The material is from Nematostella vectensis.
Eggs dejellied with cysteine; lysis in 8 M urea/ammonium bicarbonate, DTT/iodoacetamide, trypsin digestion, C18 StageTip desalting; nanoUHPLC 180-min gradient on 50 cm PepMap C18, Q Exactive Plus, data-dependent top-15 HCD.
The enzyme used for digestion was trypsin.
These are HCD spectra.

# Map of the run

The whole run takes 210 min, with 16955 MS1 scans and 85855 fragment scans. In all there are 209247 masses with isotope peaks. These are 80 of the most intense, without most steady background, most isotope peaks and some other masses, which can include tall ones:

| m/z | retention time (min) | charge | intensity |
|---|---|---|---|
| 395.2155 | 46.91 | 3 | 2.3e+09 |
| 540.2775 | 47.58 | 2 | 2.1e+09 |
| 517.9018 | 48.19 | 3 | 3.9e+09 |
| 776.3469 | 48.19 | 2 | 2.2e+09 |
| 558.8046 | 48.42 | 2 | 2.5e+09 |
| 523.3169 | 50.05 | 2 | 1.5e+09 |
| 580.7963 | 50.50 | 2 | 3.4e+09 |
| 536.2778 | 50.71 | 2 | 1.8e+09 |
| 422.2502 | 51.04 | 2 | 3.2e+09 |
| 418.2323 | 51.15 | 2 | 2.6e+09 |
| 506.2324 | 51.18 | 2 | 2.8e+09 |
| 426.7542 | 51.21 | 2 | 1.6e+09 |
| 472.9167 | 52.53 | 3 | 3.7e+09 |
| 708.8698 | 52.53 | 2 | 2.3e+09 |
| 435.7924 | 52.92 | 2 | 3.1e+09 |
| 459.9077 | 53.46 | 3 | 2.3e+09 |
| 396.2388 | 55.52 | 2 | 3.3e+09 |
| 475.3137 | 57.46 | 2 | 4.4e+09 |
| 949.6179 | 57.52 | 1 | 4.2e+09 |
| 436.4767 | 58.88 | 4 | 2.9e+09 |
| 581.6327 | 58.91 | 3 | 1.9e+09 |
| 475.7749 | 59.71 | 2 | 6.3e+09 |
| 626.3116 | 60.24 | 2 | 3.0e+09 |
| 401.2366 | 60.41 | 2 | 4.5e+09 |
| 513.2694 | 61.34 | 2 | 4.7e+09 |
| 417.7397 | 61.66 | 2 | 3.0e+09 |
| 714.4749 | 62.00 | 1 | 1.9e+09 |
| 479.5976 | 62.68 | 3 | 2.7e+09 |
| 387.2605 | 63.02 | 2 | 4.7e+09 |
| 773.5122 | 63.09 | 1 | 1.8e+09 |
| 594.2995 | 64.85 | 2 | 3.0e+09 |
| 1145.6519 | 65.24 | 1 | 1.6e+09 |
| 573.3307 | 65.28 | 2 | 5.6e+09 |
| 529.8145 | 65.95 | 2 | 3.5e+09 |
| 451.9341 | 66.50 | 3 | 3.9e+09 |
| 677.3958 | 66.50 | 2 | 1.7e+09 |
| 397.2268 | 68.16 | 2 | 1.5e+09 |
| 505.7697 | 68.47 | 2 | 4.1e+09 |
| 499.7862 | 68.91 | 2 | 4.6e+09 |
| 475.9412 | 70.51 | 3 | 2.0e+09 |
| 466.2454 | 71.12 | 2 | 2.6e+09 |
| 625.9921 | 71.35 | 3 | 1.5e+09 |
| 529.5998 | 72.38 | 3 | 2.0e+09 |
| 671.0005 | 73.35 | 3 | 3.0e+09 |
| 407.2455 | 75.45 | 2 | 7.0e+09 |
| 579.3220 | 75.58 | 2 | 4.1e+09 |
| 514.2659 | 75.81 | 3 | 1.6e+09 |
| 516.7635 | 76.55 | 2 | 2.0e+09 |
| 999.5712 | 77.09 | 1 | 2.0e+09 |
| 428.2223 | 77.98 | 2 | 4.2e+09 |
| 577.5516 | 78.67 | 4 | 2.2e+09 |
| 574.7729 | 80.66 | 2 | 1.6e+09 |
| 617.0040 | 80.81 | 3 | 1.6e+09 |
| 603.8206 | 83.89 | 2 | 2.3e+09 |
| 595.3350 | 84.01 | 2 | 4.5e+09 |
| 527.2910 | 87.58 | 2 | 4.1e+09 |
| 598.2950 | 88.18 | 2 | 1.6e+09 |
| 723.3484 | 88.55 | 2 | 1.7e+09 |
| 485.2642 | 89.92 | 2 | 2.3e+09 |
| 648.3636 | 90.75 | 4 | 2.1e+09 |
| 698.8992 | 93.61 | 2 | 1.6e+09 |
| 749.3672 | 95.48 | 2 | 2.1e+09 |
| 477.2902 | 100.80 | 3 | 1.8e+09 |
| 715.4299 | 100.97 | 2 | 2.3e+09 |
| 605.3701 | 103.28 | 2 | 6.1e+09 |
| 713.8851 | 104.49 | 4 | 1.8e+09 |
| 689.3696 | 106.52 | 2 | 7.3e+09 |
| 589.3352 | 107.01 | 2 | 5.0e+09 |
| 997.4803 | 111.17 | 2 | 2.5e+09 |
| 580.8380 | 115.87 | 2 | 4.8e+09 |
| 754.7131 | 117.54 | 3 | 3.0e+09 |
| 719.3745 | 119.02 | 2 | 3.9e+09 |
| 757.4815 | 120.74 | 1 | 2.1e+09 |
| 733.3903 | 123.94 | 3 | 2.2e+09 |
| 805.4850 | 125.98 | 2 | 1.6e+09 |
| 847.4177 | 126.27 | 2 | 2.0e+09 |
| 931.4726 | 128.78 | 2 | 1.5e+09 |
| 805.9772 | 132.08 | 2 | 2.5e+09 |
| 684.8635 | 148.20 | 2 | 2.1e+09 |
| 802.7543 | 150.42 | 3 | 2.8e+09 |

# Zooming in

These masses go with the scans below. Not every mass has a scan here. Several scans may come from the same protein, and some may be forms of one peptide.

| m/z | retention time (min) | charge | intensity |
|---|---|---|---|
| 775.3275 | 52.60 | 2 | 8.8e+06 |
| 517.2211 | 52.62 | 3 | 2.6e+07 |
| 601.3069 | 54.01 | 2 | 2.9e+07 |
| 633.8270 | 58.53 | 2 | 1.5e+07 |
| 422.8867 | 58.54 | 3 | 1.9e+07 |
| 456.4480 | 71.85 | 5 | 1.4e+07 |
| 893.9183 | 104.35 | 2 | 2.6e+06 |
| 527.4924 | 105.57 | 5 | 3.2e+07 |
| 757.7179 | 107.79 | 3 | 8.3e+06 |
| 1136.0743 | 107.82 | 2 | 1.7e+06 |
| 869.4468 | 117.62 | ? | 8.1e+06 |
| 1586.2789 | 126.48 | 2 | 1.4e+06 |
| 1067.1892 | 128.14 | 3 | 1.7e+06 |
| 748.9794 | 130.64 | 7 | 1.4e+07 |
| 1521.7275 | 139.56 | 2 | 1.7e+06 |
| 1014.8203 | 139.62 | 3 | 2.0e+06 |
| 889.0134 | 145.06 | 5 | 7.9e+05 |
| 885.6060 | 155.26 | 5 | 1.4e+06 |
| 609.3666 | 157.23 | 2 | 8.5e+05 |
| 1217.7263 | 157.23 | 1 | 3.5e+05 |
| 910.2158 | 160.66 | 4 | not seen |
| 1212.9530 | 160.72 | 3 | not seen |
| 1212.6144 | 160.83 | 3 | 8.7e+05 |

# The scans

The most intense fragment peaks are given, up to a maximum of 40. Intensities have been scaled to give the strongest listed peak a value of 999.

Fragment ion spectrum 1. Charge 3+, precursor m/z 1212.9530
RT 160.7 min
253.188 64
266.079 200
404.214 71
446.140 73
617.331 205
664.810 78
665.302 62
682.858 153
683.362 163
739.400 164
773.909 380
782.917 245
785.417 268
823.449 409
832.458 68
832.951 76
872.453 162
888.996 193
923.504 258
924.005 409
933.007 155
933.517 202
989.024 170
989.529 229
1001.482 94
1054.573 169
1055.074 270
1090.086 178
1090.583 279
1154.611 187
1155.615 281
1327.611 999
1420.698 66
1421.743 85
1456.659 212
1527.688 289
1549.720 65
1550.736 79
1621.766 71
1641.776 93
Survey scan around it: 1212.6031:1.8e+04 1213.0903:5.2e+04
Ion assignments:
- 404.214: y4
- 617.331: y6 +NV
- 785.417: y8 +PA
- 872.453: y9 +S
- 1001.482: y10 +E
- 1327.611: y13 +PND
- 1456.659: y14 +E
- 1527.688: y15 +A
- 682.858: b11^2
- 739.400: b12^2 +L
- 782.917: b13^2 +S
- 832.458: b14^2 +V
- 888.996: b15^2 +I
- 1054.573: b18^2 +SML
- 1090.086: b19^2 +A
- 1154.611: b20^2 +E
- 773.909: b13-18^2
- 823.449: b14-18^2
- 923.504: b16-18^2
- 924.005: b16-17^2
- 989.024: b17-18^2
- 989.529: b17-17^2
- 683.362: b11^2 M+1
- 1055.074: b18^2 M+1
- 1090.583: b19^2 M+1
Candidates, best first: {"WRPIHTVETIMLSVISMLAEPNDESPANVDAAK with an M+2 precursor": "90%"}

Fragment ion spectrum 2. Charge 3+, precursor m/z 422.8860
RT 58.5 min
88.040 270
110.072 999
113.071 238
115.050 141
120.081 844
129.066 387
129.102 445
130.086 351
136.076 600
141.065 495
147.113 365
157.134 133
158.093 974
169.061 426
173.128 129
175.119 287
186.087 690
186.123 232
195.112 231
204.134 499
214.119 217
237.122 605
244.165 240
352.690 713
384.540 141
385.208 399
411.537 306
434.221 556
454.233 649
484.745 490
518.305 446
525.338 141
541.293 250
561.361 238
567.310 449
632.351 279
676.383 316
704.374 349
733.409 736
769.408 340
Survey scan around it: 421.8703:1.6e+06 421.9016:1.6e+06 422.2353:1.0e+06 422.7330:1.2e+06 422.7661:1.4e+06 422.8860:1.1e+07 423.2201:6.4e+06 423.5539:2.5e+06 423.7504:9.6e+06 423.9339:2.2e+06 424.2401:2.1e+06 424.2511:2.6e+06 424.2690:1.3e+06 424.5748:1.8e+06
Ion assignments:
- 147.113: y1 +K
- 204.134: y2 +G
- 454.233: y4 +SY
- 567.310: y5 +L
- 704.374: y6 +H
- 352.690: y6^2
- 434.221: y7^2 +Y
- 484.745: y8^2 +T
- 541.293: y9^2 +L
- 186.087: b2 +NA
- 129.102: y1-18
- 130.086: y1-17
- 186.123: y2-18
- 169.061: b2-17
- 158.093: a2
- 110.072: Imm-H
- 136.076: Imm-Y
Candidates, best first: {"NALTYHLSYGK": "99%"}

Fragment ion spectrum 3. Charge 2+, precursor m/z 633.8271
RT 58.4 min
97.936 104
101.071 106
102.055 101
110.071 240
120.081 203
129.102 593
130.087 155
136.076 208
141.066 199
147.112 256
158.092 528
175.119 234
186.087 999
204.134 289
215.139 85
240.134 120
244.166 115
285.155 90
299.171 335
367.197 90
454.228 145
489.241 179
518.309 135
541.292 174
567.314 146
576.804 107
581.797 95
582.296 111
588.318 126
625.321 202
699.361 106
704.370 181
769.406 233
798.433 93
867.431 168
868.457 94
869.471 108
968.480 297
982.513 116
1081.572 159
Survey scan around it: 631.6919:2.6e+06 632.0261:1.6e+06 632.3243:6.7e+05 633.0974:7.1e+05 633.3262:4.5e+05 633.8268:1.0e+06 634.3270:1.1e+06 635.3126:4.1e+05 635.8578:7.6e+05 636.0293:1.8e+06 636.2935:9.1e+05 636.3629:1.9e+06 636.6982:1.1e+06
Same neutral mass as scan 2, at another charge and at about the same time. Recurring here: scan 2's b2, y1, y2, y4, y5 and y6.
Ion assignments:
- 147.112: y1 +K
- 204.134: y2 +G
- 367.197: y3 +Y
- 454.228: y4 +S
- 567.314: y5 +L
- 704.370: y6 +H
- 867.431: y7 +Y
- 968.480: y8 +T
- 1081.572: y9 +L
- 576.804: y10^2 +A
- 186.087: b2 +NA
- 299.171: b3 +L
- 129.102: y1-18
- 130.087: y1-17
- 158.092: a2
- 215.139: internal-LT
- 110.071: Imm-H
- 136.076: Imm-Y
Candidates, best first: {"NALTYHLSYGK": "99%"}

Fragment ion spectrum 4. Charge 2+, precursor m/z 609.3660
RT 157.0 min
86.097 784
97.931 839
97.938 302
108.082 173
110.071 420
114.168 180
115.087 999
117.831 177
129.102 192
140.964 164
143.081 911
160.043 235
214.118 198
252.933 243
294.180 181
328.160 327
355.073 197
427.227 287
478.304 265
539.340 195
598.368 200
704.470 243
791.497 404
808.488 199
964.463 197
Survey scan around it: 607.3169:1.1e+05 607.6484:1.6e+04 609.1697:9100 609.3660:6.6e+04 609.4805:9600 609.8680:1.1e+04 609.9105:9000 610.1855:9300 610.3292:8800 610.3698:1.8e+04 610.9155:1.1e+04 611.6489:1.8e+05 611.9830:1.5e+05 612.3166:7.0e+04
Ion assignments:
- 294.180: y2 +FK
- 478.304: y4 +AL
- 704.470: y6 +LL
- 791.497: y7 +S
- 143.081: b1 +[+43.0058]-V
- 214.118: b2 +A
- 328.160: b3 +N
- 427.227: b4 +V
- 129.102: y1-18
- 115.087: a1
- 86.097: Imm-L/I
Candidates, best first: {"[+43.0058]-VANVSLLALFK": "90%"}

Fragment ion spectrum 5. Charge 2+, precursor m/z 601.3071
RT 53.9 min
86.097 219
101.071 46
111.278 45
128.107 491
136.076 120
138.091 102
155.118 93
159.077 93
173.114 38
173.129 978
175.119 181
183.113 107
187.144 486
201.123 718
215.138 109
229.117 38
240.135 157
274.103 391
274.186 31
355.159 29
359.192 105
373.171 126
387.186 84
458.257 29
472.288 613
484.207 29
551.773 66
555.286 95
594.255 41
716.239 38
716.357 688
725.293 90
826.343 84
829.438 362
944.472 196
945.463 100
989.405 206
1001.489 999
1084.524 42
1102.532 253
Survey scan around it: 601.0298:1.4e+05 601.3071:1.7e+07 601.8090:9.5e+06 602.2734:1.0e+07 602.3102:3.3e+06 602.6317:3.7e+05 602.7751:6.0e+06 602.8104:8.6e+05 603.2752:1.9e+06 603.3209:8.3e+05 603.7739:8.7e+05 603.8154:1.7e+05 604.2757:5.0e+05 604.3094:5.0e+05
Ion assignments:
- 175.119: y1 +R
- 274.186: y2 +V
- 472.288: y4 +PT
- 716.357: y6 +DE
- 829.438: y7 +L
- 944.472: y8 +D
- 1001.489: y9 +G
- 1102.532: y10 +T
- 551.773: y10^2
- 201.123: b2 +VT
- 373.171: b4 +GD
- 1084.524: y10-18
- 183.113: b2-18
- 240.135: b3-18
- 355.159: b4-18
- 173.129: a2
- 159.077: internal-TG
- 229.117: internal-DL
- 274.103: internal-TGD
- 387.186: internal-TGDL
- 86.097: Imm-L/I
Candidates, best first: {"VTGDLDEPTVR": "99%"}

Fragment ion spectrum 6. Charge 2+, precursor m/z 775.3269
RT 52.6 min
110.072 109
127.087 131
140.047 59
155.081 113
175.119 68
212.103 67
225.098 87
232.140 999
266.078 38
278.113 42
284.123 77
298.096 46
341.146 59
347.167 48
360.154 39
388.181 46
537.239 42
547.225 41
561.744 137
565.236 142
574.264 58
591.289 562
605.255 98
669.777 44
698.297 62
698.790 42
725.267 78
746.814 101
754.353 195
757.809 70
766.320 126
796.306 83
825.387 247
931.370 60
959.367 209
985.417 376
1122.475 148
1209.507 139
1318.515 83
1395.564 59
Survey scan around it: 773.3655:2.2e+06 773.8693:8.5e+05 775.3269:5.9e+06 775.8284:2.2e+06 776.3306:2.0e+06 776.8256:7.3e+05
Ion assignments:
- 175.119: y1 +R
- 232.140: y2 +G
- 347.167: y3 +D
- 591.289: y5 +PF
- 754.353: y6 +Y
- 825.387: y7 +A
- 985.417: y8 +C[+57.0215]
- 1122.475: y9 +H
- 561.744: y9^2
- 1209.507: y10 +S
- 605.255: y10^2
- 669.777: y11^2 +E
- 1395.564: y12 +G
- 698.297: y12^2
- 746.814: y13^2 +P
- 155.081: b2 +GP
- 212.103: b3 +G
- 341.146: b4 +E
- 565.236: b6 +SH
- 725.267: b7 +C[+57.0215]
- 796.306: b8 +A
- 959.367: b9 +Y
- 1318.515: b12 +PFD
- 574.264: y5-17
- 547.225: b6-18
- 127.087: a2
- 537.239: a6
- 931.370: a9
- 766.320: parent-18^2
- 225.098: internal-SH
- 284.123: internal-PGE
- 298.096: internal-HC[+57.0215]
- 360.154: internal-PFD
- 110.072: Imm-H
Candidates, best first: {"GPGESHC[+57.0215]AYPFDGR": "99%"}

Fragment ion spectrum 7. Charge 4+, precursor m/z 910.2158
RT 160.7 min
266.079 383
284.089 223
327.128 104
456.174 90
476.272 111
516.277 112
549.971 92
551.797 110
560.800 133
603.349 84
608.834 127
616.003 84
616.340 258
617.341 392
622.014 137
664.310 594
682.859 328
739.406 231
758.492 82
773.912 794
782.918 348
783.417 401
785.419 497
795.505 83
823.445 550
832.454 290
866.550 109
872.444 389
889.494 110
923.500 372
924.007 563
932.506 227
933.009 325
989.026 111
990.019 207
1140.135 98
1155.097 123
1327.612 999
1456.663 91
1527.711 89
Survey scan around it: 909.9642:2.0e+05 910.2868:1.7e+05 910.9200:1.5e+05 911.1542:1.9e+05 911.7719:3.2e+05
Ion assignments:
- 785.419: y8
- 872.444: y9 +S
- 1327.612: y13
- 664.310: y13^2
- 1456.663: y14 +E
- 1527.711: y15 +A
- 560.800: b9^2
- 617.341: b10^2 +I
- 682.859: b11^2 +M
- 739.406: b12^2 +L
- 782.918: b13^2 +S
- 832.454: b14^2 +V
- 932.506: b16^2 +IS
- 622.014: b16^3
- 551.797: b9-18^2
- 608.834: b10-17^2
- 773.912: b13-18^2
- 823.445: b14-18^2
- 923.500: b16-18^2
- 924.007: b16-17^2
- 989.026: b17-18^2
- 327.128: internal-PND
- 456.174: internal-EPND
- 783.417: b13^2 M+1
- 933.009: b16^2 M+1
Candidates, best first: {"WRPIHTVETIMLSVISMLAEPNDESPANVDAAK with an M+3 precursor": "90%"}

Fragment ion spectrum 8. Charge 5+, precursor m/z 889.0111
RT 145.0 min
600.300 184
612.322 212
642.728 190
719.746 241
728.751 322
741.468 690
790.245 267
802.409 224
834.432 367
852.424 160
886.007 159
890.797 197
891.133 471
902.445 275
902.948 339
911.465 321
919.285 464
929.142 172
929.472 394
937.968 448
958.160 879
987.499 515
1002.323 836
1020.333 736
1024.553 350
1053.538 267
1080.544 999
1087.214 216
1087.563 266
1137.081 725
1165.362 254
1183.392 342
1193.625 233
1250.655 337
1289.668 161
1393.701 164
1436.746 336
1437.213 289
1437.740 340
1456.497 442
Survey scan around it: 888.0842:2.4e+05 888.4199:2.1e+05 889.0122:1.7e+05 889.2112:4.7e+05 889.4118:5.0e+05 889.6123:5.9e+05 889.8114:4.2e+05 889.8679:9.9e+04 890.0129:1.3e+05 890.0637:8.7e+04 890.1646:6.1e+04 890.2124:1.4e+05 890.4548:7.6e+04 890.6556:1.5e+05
Ion assignments:
- 612.322: y5
- 911.465: y8 +GLE
- 1024.553: y9 +L
- 1289.668: y12 +GHA
- 1436.746: y13 +F
- 902.445: y16^2 +THE
- 937.968: y17^2 +A
- 987.499: y18^2 +V
- 1080.544: y19^2 +W
- 1137.081: y20^2 +L
- 1193.625: y21^2 +L
- 1250.655: y22^2 +N
- 890.797: y24^3 +GI
- 929.142: y25^3 +D
- 958.160: y26^3 +S
- 790.245: b6
- 919.285: b7 +E
- 1020.333: b8 +T
- 1183.392: b9 +Y
- 642.728: b10^2 +T
- 1456.497: b12 +DG
- 728.751: b12^2
- 1002.323: b8-18
- 719.746: b12-18^2
- 891.133: y24^3 M+1
- 902.948: y16^2 M+1
- 929.472: y25^3 M+1
- 1437.740: y13 M+1
Candidates, best first: {"C[+57.0215]HFDDDETYTDGISDGINLLWVATHEFGHALGLEHSNVR": "99%"}

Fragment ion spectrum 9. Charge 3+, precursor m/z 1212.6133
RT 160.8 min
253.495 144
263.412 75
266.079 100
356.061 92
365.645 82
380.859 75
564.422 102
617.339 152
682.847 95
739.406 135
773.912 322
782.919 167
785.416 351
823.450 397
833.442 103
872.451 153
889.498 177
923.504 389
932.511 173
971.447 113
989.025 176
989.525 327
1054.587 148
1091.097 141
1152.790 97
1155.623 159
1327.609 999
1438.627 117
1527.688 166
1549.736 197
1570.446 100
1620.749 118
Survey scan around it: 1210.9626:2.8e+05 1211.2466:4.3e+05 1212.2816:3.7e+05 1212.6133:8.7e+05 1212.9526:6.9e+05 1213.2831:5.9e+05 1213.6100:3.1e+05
Ion assignments:
- 785.416: y8
- 872.451: y9 +S
- 1327.609: y13
- 1527.688: y15 +AE
- 617.339: b10^2
- 739.406: b12^2 +ML
- 782.919: b13^2 +S
- 932.511: b16^2 +VIS
- 1054.587: b18^2 +ML
- 1438.627: y14-18
- 773.912: b13-18^2
- 823.450: b14-18^2
- 923.504: b16-18^2
- 989.025: b17-18^2
- 989.525: b17-17^2
Candidates, best first: {"WRPIHTVETIMLSVISMLAEPNDESPANVDAAK with an M+1 precursor": "90%"}

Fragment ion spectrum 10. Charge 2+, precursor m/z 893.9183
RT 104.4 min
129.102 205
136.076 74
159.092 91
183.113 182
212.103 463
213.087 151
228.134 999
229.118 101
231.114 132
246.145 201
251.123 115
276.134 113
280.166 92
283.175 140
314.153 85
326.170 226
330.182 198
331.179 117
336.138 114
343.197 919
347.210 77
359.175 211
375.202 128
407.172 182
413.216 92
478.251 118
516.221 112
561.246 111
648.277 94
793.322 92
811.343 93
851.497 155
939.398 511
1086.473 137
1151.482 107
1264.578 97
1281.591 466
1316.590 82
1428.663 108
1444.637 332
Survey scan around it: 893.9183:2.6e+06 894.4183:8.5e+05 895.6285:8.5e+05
Ion assignments:
- 246.145: y2 +NL
- 343.197: y3 +P
- 1281.591: y10
- 1428.663: y11 +F
- 228.134: b3 +GAV
- 359.175: b4 +M
- 1444.637: b12
- 229.118: y2-17
- 326.170: y3-17
- 331.179: a4
- 212.103: internal-PN
- 231.114: internal-VM
- 516.221: internal-HSYQ
- 561.246: internal-PYYH
- 648.277: internal-PYYHS
- 811.343: internal-PYYHSY
- 136.076: Imm-Y
Candidates, best first: {"GAVMFPYYHSYQPNL": "90%"}

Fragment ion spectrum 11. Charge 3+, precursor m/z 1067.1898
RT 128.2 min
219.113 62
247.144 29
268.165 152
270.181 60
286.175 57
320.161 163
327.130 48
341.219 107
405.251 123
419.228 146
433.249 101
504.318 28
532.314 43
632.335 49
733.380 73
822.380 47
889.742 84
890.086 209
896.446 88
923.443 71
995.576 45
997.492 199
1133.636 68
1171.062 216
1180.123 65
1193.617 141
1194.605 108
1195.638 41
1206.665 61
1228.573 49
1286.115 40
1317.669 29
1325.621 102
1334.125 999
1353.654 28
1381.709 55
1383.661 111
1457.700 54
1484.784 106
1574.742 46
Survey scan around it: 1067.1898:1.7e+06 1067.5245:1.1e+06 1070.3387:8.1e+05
Ion assignments:
- 1133.636: y10
- 1171.062: y20^2
- 1228.573: y21^2 +D
- 1334.125: y23^2 +PN
- 1383.661: y24^2 +V
- 286.175: b3 +ITA
- 433.249: b4 +F
- 532.314: b5 +V
- 997.492: y17-17^2
- 1325.621: y23-17^2
- 268.165: b3-18
- 405.251: a4
- 504.318: a5
- 219.113: internal-AF
- 247.144: internal-FV
- 320.161: internal-TAF
- 327.130: internal-PND
- 419.228: internal-TAFV
Candidates, best first: {"ITAFVPNDGC[+57.0215]LNYIEENDEVLISGFGRR with an M+1 precursor": "60%"}

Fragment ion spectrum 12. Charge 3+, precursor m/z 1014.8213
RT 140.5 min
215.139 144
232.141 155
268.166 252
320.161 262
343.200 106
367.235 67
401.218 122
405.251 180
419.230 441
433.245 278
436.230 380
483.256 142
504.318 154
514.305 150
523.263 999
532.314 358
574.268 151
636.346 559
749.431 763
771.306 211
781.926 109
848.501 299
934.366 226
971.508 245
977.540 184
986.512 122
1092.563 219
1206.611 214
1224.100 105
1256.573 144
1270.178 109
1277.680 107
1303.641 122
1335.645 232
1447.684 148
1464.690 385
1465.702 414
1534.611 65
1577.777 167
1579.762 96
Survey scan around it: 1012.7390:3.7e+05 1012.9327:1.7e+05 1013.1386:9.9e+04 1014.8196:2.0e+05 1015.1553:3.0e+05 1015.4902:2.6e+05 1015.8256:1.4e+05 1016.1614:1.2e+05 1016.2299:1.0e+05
Ion assignments:
- 232.141: y2 +GR
- 436.230: y4 +GF
- 523.263: y5 +S
- 636.346: y6 +I
- 749.431: y7 +L
- 848.501: y8 +V
- 977.540: y9 +E
- 1092.563: y10 +D
- 1206.611: y11 +N
- 1335.645: y12 +E
- 1464.690: y13 +E
- 1577.777: y14 +I
- 215.139: b2 +IT
- 433.245: b4 +AF
- 532.314: b5 +V
- 268.166: b3-18
- 514.305: b5-18
- 1447.684: b13-18
- 405.251: a4
- 504.318: a5
- 320.161: internal-TAF
- 419.230: internal-TAFV
- 1465.702: y13 M+1
Candidates, best first: {"ITAFVPNDGC[+57.0215]LNYIEENDEVLISGFGR": "99%"}

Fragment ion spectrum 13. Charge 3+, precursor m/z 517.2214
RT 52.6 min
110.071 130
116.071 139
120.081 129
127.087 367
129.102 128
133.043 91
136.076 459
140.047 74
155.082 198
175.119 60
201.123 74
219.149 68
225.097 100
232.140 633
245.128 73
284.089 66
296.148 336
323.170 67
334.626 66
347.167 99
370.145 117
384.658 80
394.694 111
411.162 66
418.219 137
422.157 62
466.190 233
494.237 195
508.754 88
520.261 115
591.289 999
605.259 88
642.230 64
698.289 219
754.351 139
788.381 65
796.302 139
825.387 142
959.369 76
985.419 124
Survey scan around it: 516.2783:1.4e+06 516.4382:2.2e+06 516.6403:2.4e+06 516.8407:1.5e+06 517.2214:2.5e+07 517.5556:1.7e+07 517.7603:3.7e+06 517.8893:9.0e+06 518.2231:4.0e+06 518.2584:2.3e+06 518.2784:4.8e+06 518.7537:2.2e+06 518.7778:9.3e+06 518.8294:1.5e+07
The same neutral mass as scan 6, in a different charge state and at about the same time. The peaks in common include that scan's y2, y3, y5, y6, y7, y8, y10^2 and y12^2.
Ion assignments:
- 175.119: y1 +R
- 232.140: y2 +G
- 347.167: y3 +D
- 494.237: y4 +F
- 591.289: y5 +P
- 296.148: y5^2
- 754.351: y6 +Y
- 825.387: y7 +A
- 985.419: y8 +C[+57.0215]
- 605.259: y10^2 +SH
- 698.289: y12^2 +GE
- 155.082: b2 +GP
- 796.302: b8
- 959.369: b9 +Y
- 127.087: a2
- 225.097: internal-SH
- 245.128: internal-PF
- 411.162: internal-GESH
- 110.071: Imm-H
- 120.081: Imm-F
- 133.043: Imm-C(cam)
- 136.076: Imm-Y
Candidates, best first: {"GPGESHC[+57.0215]AYPFDGR": "99%"}

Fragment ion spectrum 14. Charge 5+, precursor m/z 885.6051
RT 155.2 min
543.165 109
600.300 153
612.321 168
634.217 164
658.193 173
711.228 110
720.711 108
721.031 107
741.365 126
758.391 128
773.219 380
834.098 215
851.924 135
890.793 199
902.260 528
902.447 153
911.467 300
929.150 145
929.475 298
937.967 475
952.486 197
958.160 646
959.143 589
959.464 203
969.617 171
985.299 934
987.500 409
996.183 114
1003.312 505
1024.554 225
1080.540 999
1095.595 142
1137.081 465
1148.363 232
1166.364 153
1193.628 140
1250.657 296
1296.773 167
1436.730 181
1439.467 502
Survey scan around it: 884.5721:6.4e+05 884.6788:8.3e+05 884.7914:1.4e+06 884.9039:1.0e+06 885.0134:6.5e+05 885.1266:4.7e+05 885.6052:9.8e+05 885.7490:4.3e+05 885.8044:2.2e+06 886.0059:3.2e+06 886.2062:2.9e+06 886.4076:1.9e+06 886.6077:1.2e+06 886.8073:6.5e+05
Relative to scan 8, this peptide measures about 17.03 Da lighter. The peaks in common include that scan's y18^2, y19^2, y20^2, y21^2, y22^2, y24^3, y25^3 and y26^3. Moved by the same mass, divided by the ion's charge: scan 8's b6 to 773.219, b7 to 902.260, b8 to 1003.312, b9 to 1166.364, b10^2 to 634.217.
Ion assignments:
- 612.321: y5
- 741.365: y6 +E
- 911.467: y8 +GL
- 1024.554: y9 +L
- 1095.595: y10 +A
- 1436.730: y13 +FGH
- 851.924: y15^2 +HE
- 902.447: y16^2 +T
- 937.967: y17^2 +A
- 987.500: y18^2 +V
- 1080.540: y19^2 +W
- 1137.081: y20^2 +L
- 758.391: y20^3
- 1193.628: y21^2 +L
- 1250.657: y22^2 +N
- 834.098: y22^3
- 890.793: y24^3 +GI
- 929.150: y25^3 +D
- 958.160: y26^3 +S
- 543.165: b4
- 658.193: b5 +D
- 773.219: b6 +D
- 902.260: b7 +E
- 1003.312: b8 +T
- 1166.364: b9 +Y
- 634.217: b10^2 +T
- 1439.467: b12 +DG
- 985.299: b8-18
- 1148.363: b9-18
- 711.228: b12-18^2
Candidates, best first: {"C[+39.9949]HFDDDETYTDGISDGINLLWVATHEFGHALGLEHSNVR": "70%"}

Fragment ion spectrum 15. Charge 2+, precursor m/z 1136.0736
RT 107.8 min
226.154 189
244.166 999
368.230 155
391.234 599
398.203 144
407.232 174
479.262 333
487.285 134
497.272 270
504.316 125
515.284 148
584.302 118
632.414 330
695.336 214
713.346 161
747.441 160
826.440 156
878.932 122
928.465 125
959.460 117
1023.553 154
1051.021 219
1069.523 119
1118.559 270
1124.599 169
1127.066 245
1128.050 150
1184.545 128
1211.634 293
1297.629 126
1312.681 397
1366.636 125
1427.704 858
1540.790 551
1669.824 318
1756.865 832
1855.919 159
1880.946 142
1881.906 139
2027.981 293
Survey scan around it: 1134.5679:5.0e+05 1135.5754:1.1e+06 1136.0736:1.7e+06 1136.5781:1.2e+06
Ion assignments:
- 244.166: y2 +PK
- 391.234: y3 +F
- 504.316: y4 +I
- 632.414: y5 +K
- 747.441: y6 +D
- 1023.553: y8 +FE
- 1124.599: y9 +T
- 1211.634: y10 +S
- 1312.681: y11 +T
- 1427.704: y12 +D
- 1540.790: y13 +I
- 1669.824: y14 +E
- 1756.865: y15 +S
- 878.932: y15^2
- 1855.919: y16 +V
- 928.465: y16^2
- 1051.021: y19^2 +GST
- 515.284: b6
- 959.460: b10
- 2027.981: b19
- 226.154: y2-18
- 398.203: b5-18
- 497.272: b6-18
- 584.302: b7-18
- 713.346: b8-18
- 826.440: b9-18
- 487.285: a6
- 1127.066: parent-18^2
Candidates, best first: {"GLGSTVSEIDTSTFEDKIFPK": "99%"}

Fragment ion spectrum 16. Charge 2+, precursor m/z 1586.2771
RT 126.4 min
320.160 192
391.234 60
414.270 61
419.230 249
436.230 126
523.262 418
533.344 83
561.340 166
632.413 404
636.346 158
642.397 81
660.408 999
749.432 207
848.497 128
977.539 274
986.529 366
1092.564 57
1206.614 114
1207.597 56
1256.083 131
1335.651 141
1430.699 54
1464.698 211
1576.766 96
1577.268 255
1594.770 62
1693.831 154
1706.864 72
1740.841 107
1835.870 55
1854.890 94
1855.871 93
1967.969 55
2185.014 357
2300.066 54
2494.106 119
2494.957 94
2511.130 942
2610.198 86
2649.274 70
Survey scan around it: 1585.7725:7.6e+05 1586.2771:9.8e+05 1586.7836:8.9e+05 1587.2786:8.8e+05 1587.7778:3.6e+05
Ion assignments:
- 436.230: y4
- 523.262: y5 +S
- 636.346: y6 +I
- 749.432: y7 +L
- 848.497: y8 +V
- 977.539: y9 +E
- 1092.564: y10 +D
- 1206.614: y11 +N
- 1335.651: y12 +E
- 1464.698: y13 +E
- 1740.841: y15 +YI
- 1854.890: y16 +N
- 1967.969: y17 +L
- 2185.014: y19 +GC[+57.0215]
- 2300.066: y20 +D
- 2511.130: y22 +PN
- 1256.083: y22^2
- 2610.198: y23 +V
- 414.270: b4
- 561.340: b5 +F
- 660.408: b6 +V
- 986.529: b9 +PND
- 1430.699: b13
- 1706.864: b15 +YI
- 2494.106: y22-17
- 642.397: b6-18
- 533.344: a5
- 632.413: a6
- 1576.766: parent-18^2
- 1577.268: parent-17^2
- 320.160: internal-TAF
- 419.230: internal-TAFV
Candidates, best first: {"KITAFVPNDGC[+57.0215]LNYIEENDEVLISGFGR with an M+1 precursor": "99%"}

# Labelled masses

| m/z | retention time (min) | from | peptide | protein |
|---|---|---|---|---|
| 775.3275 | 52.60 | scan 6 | GPGESHC[+57.0215]AYPFDGR | Peptidase metallopeptidase domain-containing protein (A7RY78) |
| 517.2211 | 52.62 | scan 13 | GPGESHC[+57.0215]AYPFDGR | Peptidase metallopeptidase domain-containing protein (A7RY78) |
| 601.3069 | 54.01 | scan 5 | VTGDLDEPTVR | Peptidase metallopeptidase domain-containing protein (A7RY78) |
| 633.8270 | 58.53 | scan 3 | NALTYHLSYGK | Peptidase metallopeptidase domain-containing protein (A7RY78) |
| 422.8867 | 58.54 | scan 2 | NALTYHLSYGK | Peptidase metallopeptidase domain-containing protein (A7RY78) |
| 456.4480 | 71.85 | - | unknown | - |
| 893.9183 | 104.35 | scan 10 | GAVMFPYYHSYQPNL | Peptidase metallopeptidase domain-containing protein (A7RY78) |
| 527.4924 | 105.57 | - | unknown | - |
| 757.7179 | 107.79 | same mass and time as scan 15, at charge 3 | GLGSTVSEIDTSTFEDKIFPK | Isochorismatase-like domain-containing protein (A7S2I8) |
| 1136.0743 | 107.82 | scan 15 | GLGSTVSEIDTSTFEDKIFPK | Isochorismatase-like domain-containing protein (A7S2I8) |
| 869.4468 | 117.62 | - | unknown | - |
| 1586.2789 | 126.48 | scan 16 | KITAFVPNDGC[+57.0215]LNYIEENDEVLISGFGR with an M+1 precursor | Small ribosomal subunit protein uS12 (A7RFJ1) |
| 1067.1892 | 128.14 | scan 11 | ITAFVPNDGC[+57.0215]LNYIEENDEVLISGFGRR with an M+1 precursor (uncertain) | Small ribosomal subunit protein uS12 (A7RFJ1), if the peptide is right |
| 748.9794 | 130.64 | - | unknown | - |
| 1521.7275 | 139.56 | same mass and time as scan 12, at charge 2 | ITAFVPNDGC[+57.0215]LNYIEENDEVLISGFGR | Small ribosomal subunit protein uS12 (A7RFJ1) |
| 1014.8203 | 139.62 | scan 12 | ITAFVPNDGC[+57.0215]LNYIEENDEVLISGFGR | Small ribosomal subunit protein uS12 (A7RFJ1) |
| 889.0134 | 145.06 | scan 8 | C[+57.0215]HFDDDETYTDGISDGINLLWVATHEFGHALGLEHSNVR | Peptidase metallopeptidase domain-containing protein (A7RY78) |
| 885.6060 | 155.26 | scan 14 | C[+39.9949]HFDDDETYTDGISDGINLLWVATHEFGHALGLEHSNVR (uncertain) | Peptidase metallopeptidase domain-containing protein (A7RY78), if the peptide is right |
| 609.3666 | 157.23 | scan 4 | [+43.0058]-VANVSLLALFK | Small ribosomal subunit protein uS12 (A7RFJ1) |
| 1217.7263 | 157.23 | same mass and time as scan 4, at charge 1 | [+43.0058]-VANVSLLALFK | Small ribosomal subunit protein uS12 (A7RFJ1) |
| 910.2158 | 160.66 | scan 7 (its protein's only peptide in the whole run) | WRPIHTVETIMLSVISMLAEPNDESPANVDAAK with an M+3 precursor | E2 ubiquitin-conjugating enzyme (A7S8Q9) (rests on one peptide) |
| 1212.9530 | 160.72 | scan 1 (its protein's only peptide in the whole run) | WRPIHTVETIMLSVISMLAEPNDESPANVDAAK with an M+2 precursor | E2 ubiquitin-conjugating enzyme (A7S8Q9) (rests on one peptide) |
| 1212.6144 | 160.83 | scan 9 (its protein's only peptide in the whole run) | WRPIHTVETIMLSVISMLAEPNDESPANVDAAK with an M+1 precursor | E2 ubiquitin-conjugating enzyme (A7S8Q9) (rests on one peptide) |

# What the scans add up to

- Scans 2, 3, 5, 6, 8, 10 and 13: 5 peptides of Peptidase metallopeptidase domain-containing protein (NEMVEDRAFT_v1g164094, A7RY78). These scans cover residues 62-72, 103-113, 161-174 and 189-242 of its 260 residues. Scan 14 may belong here too.
- Scans 4, 12 and 16: 3 peptides of Small ribosomal subunit protein uS12 (NEMVEDRAFT_v1g177191, A7RFJ1). These scans cover residues 80-107 and 125-135 of its 143 residues. Scan 11 may belong here too.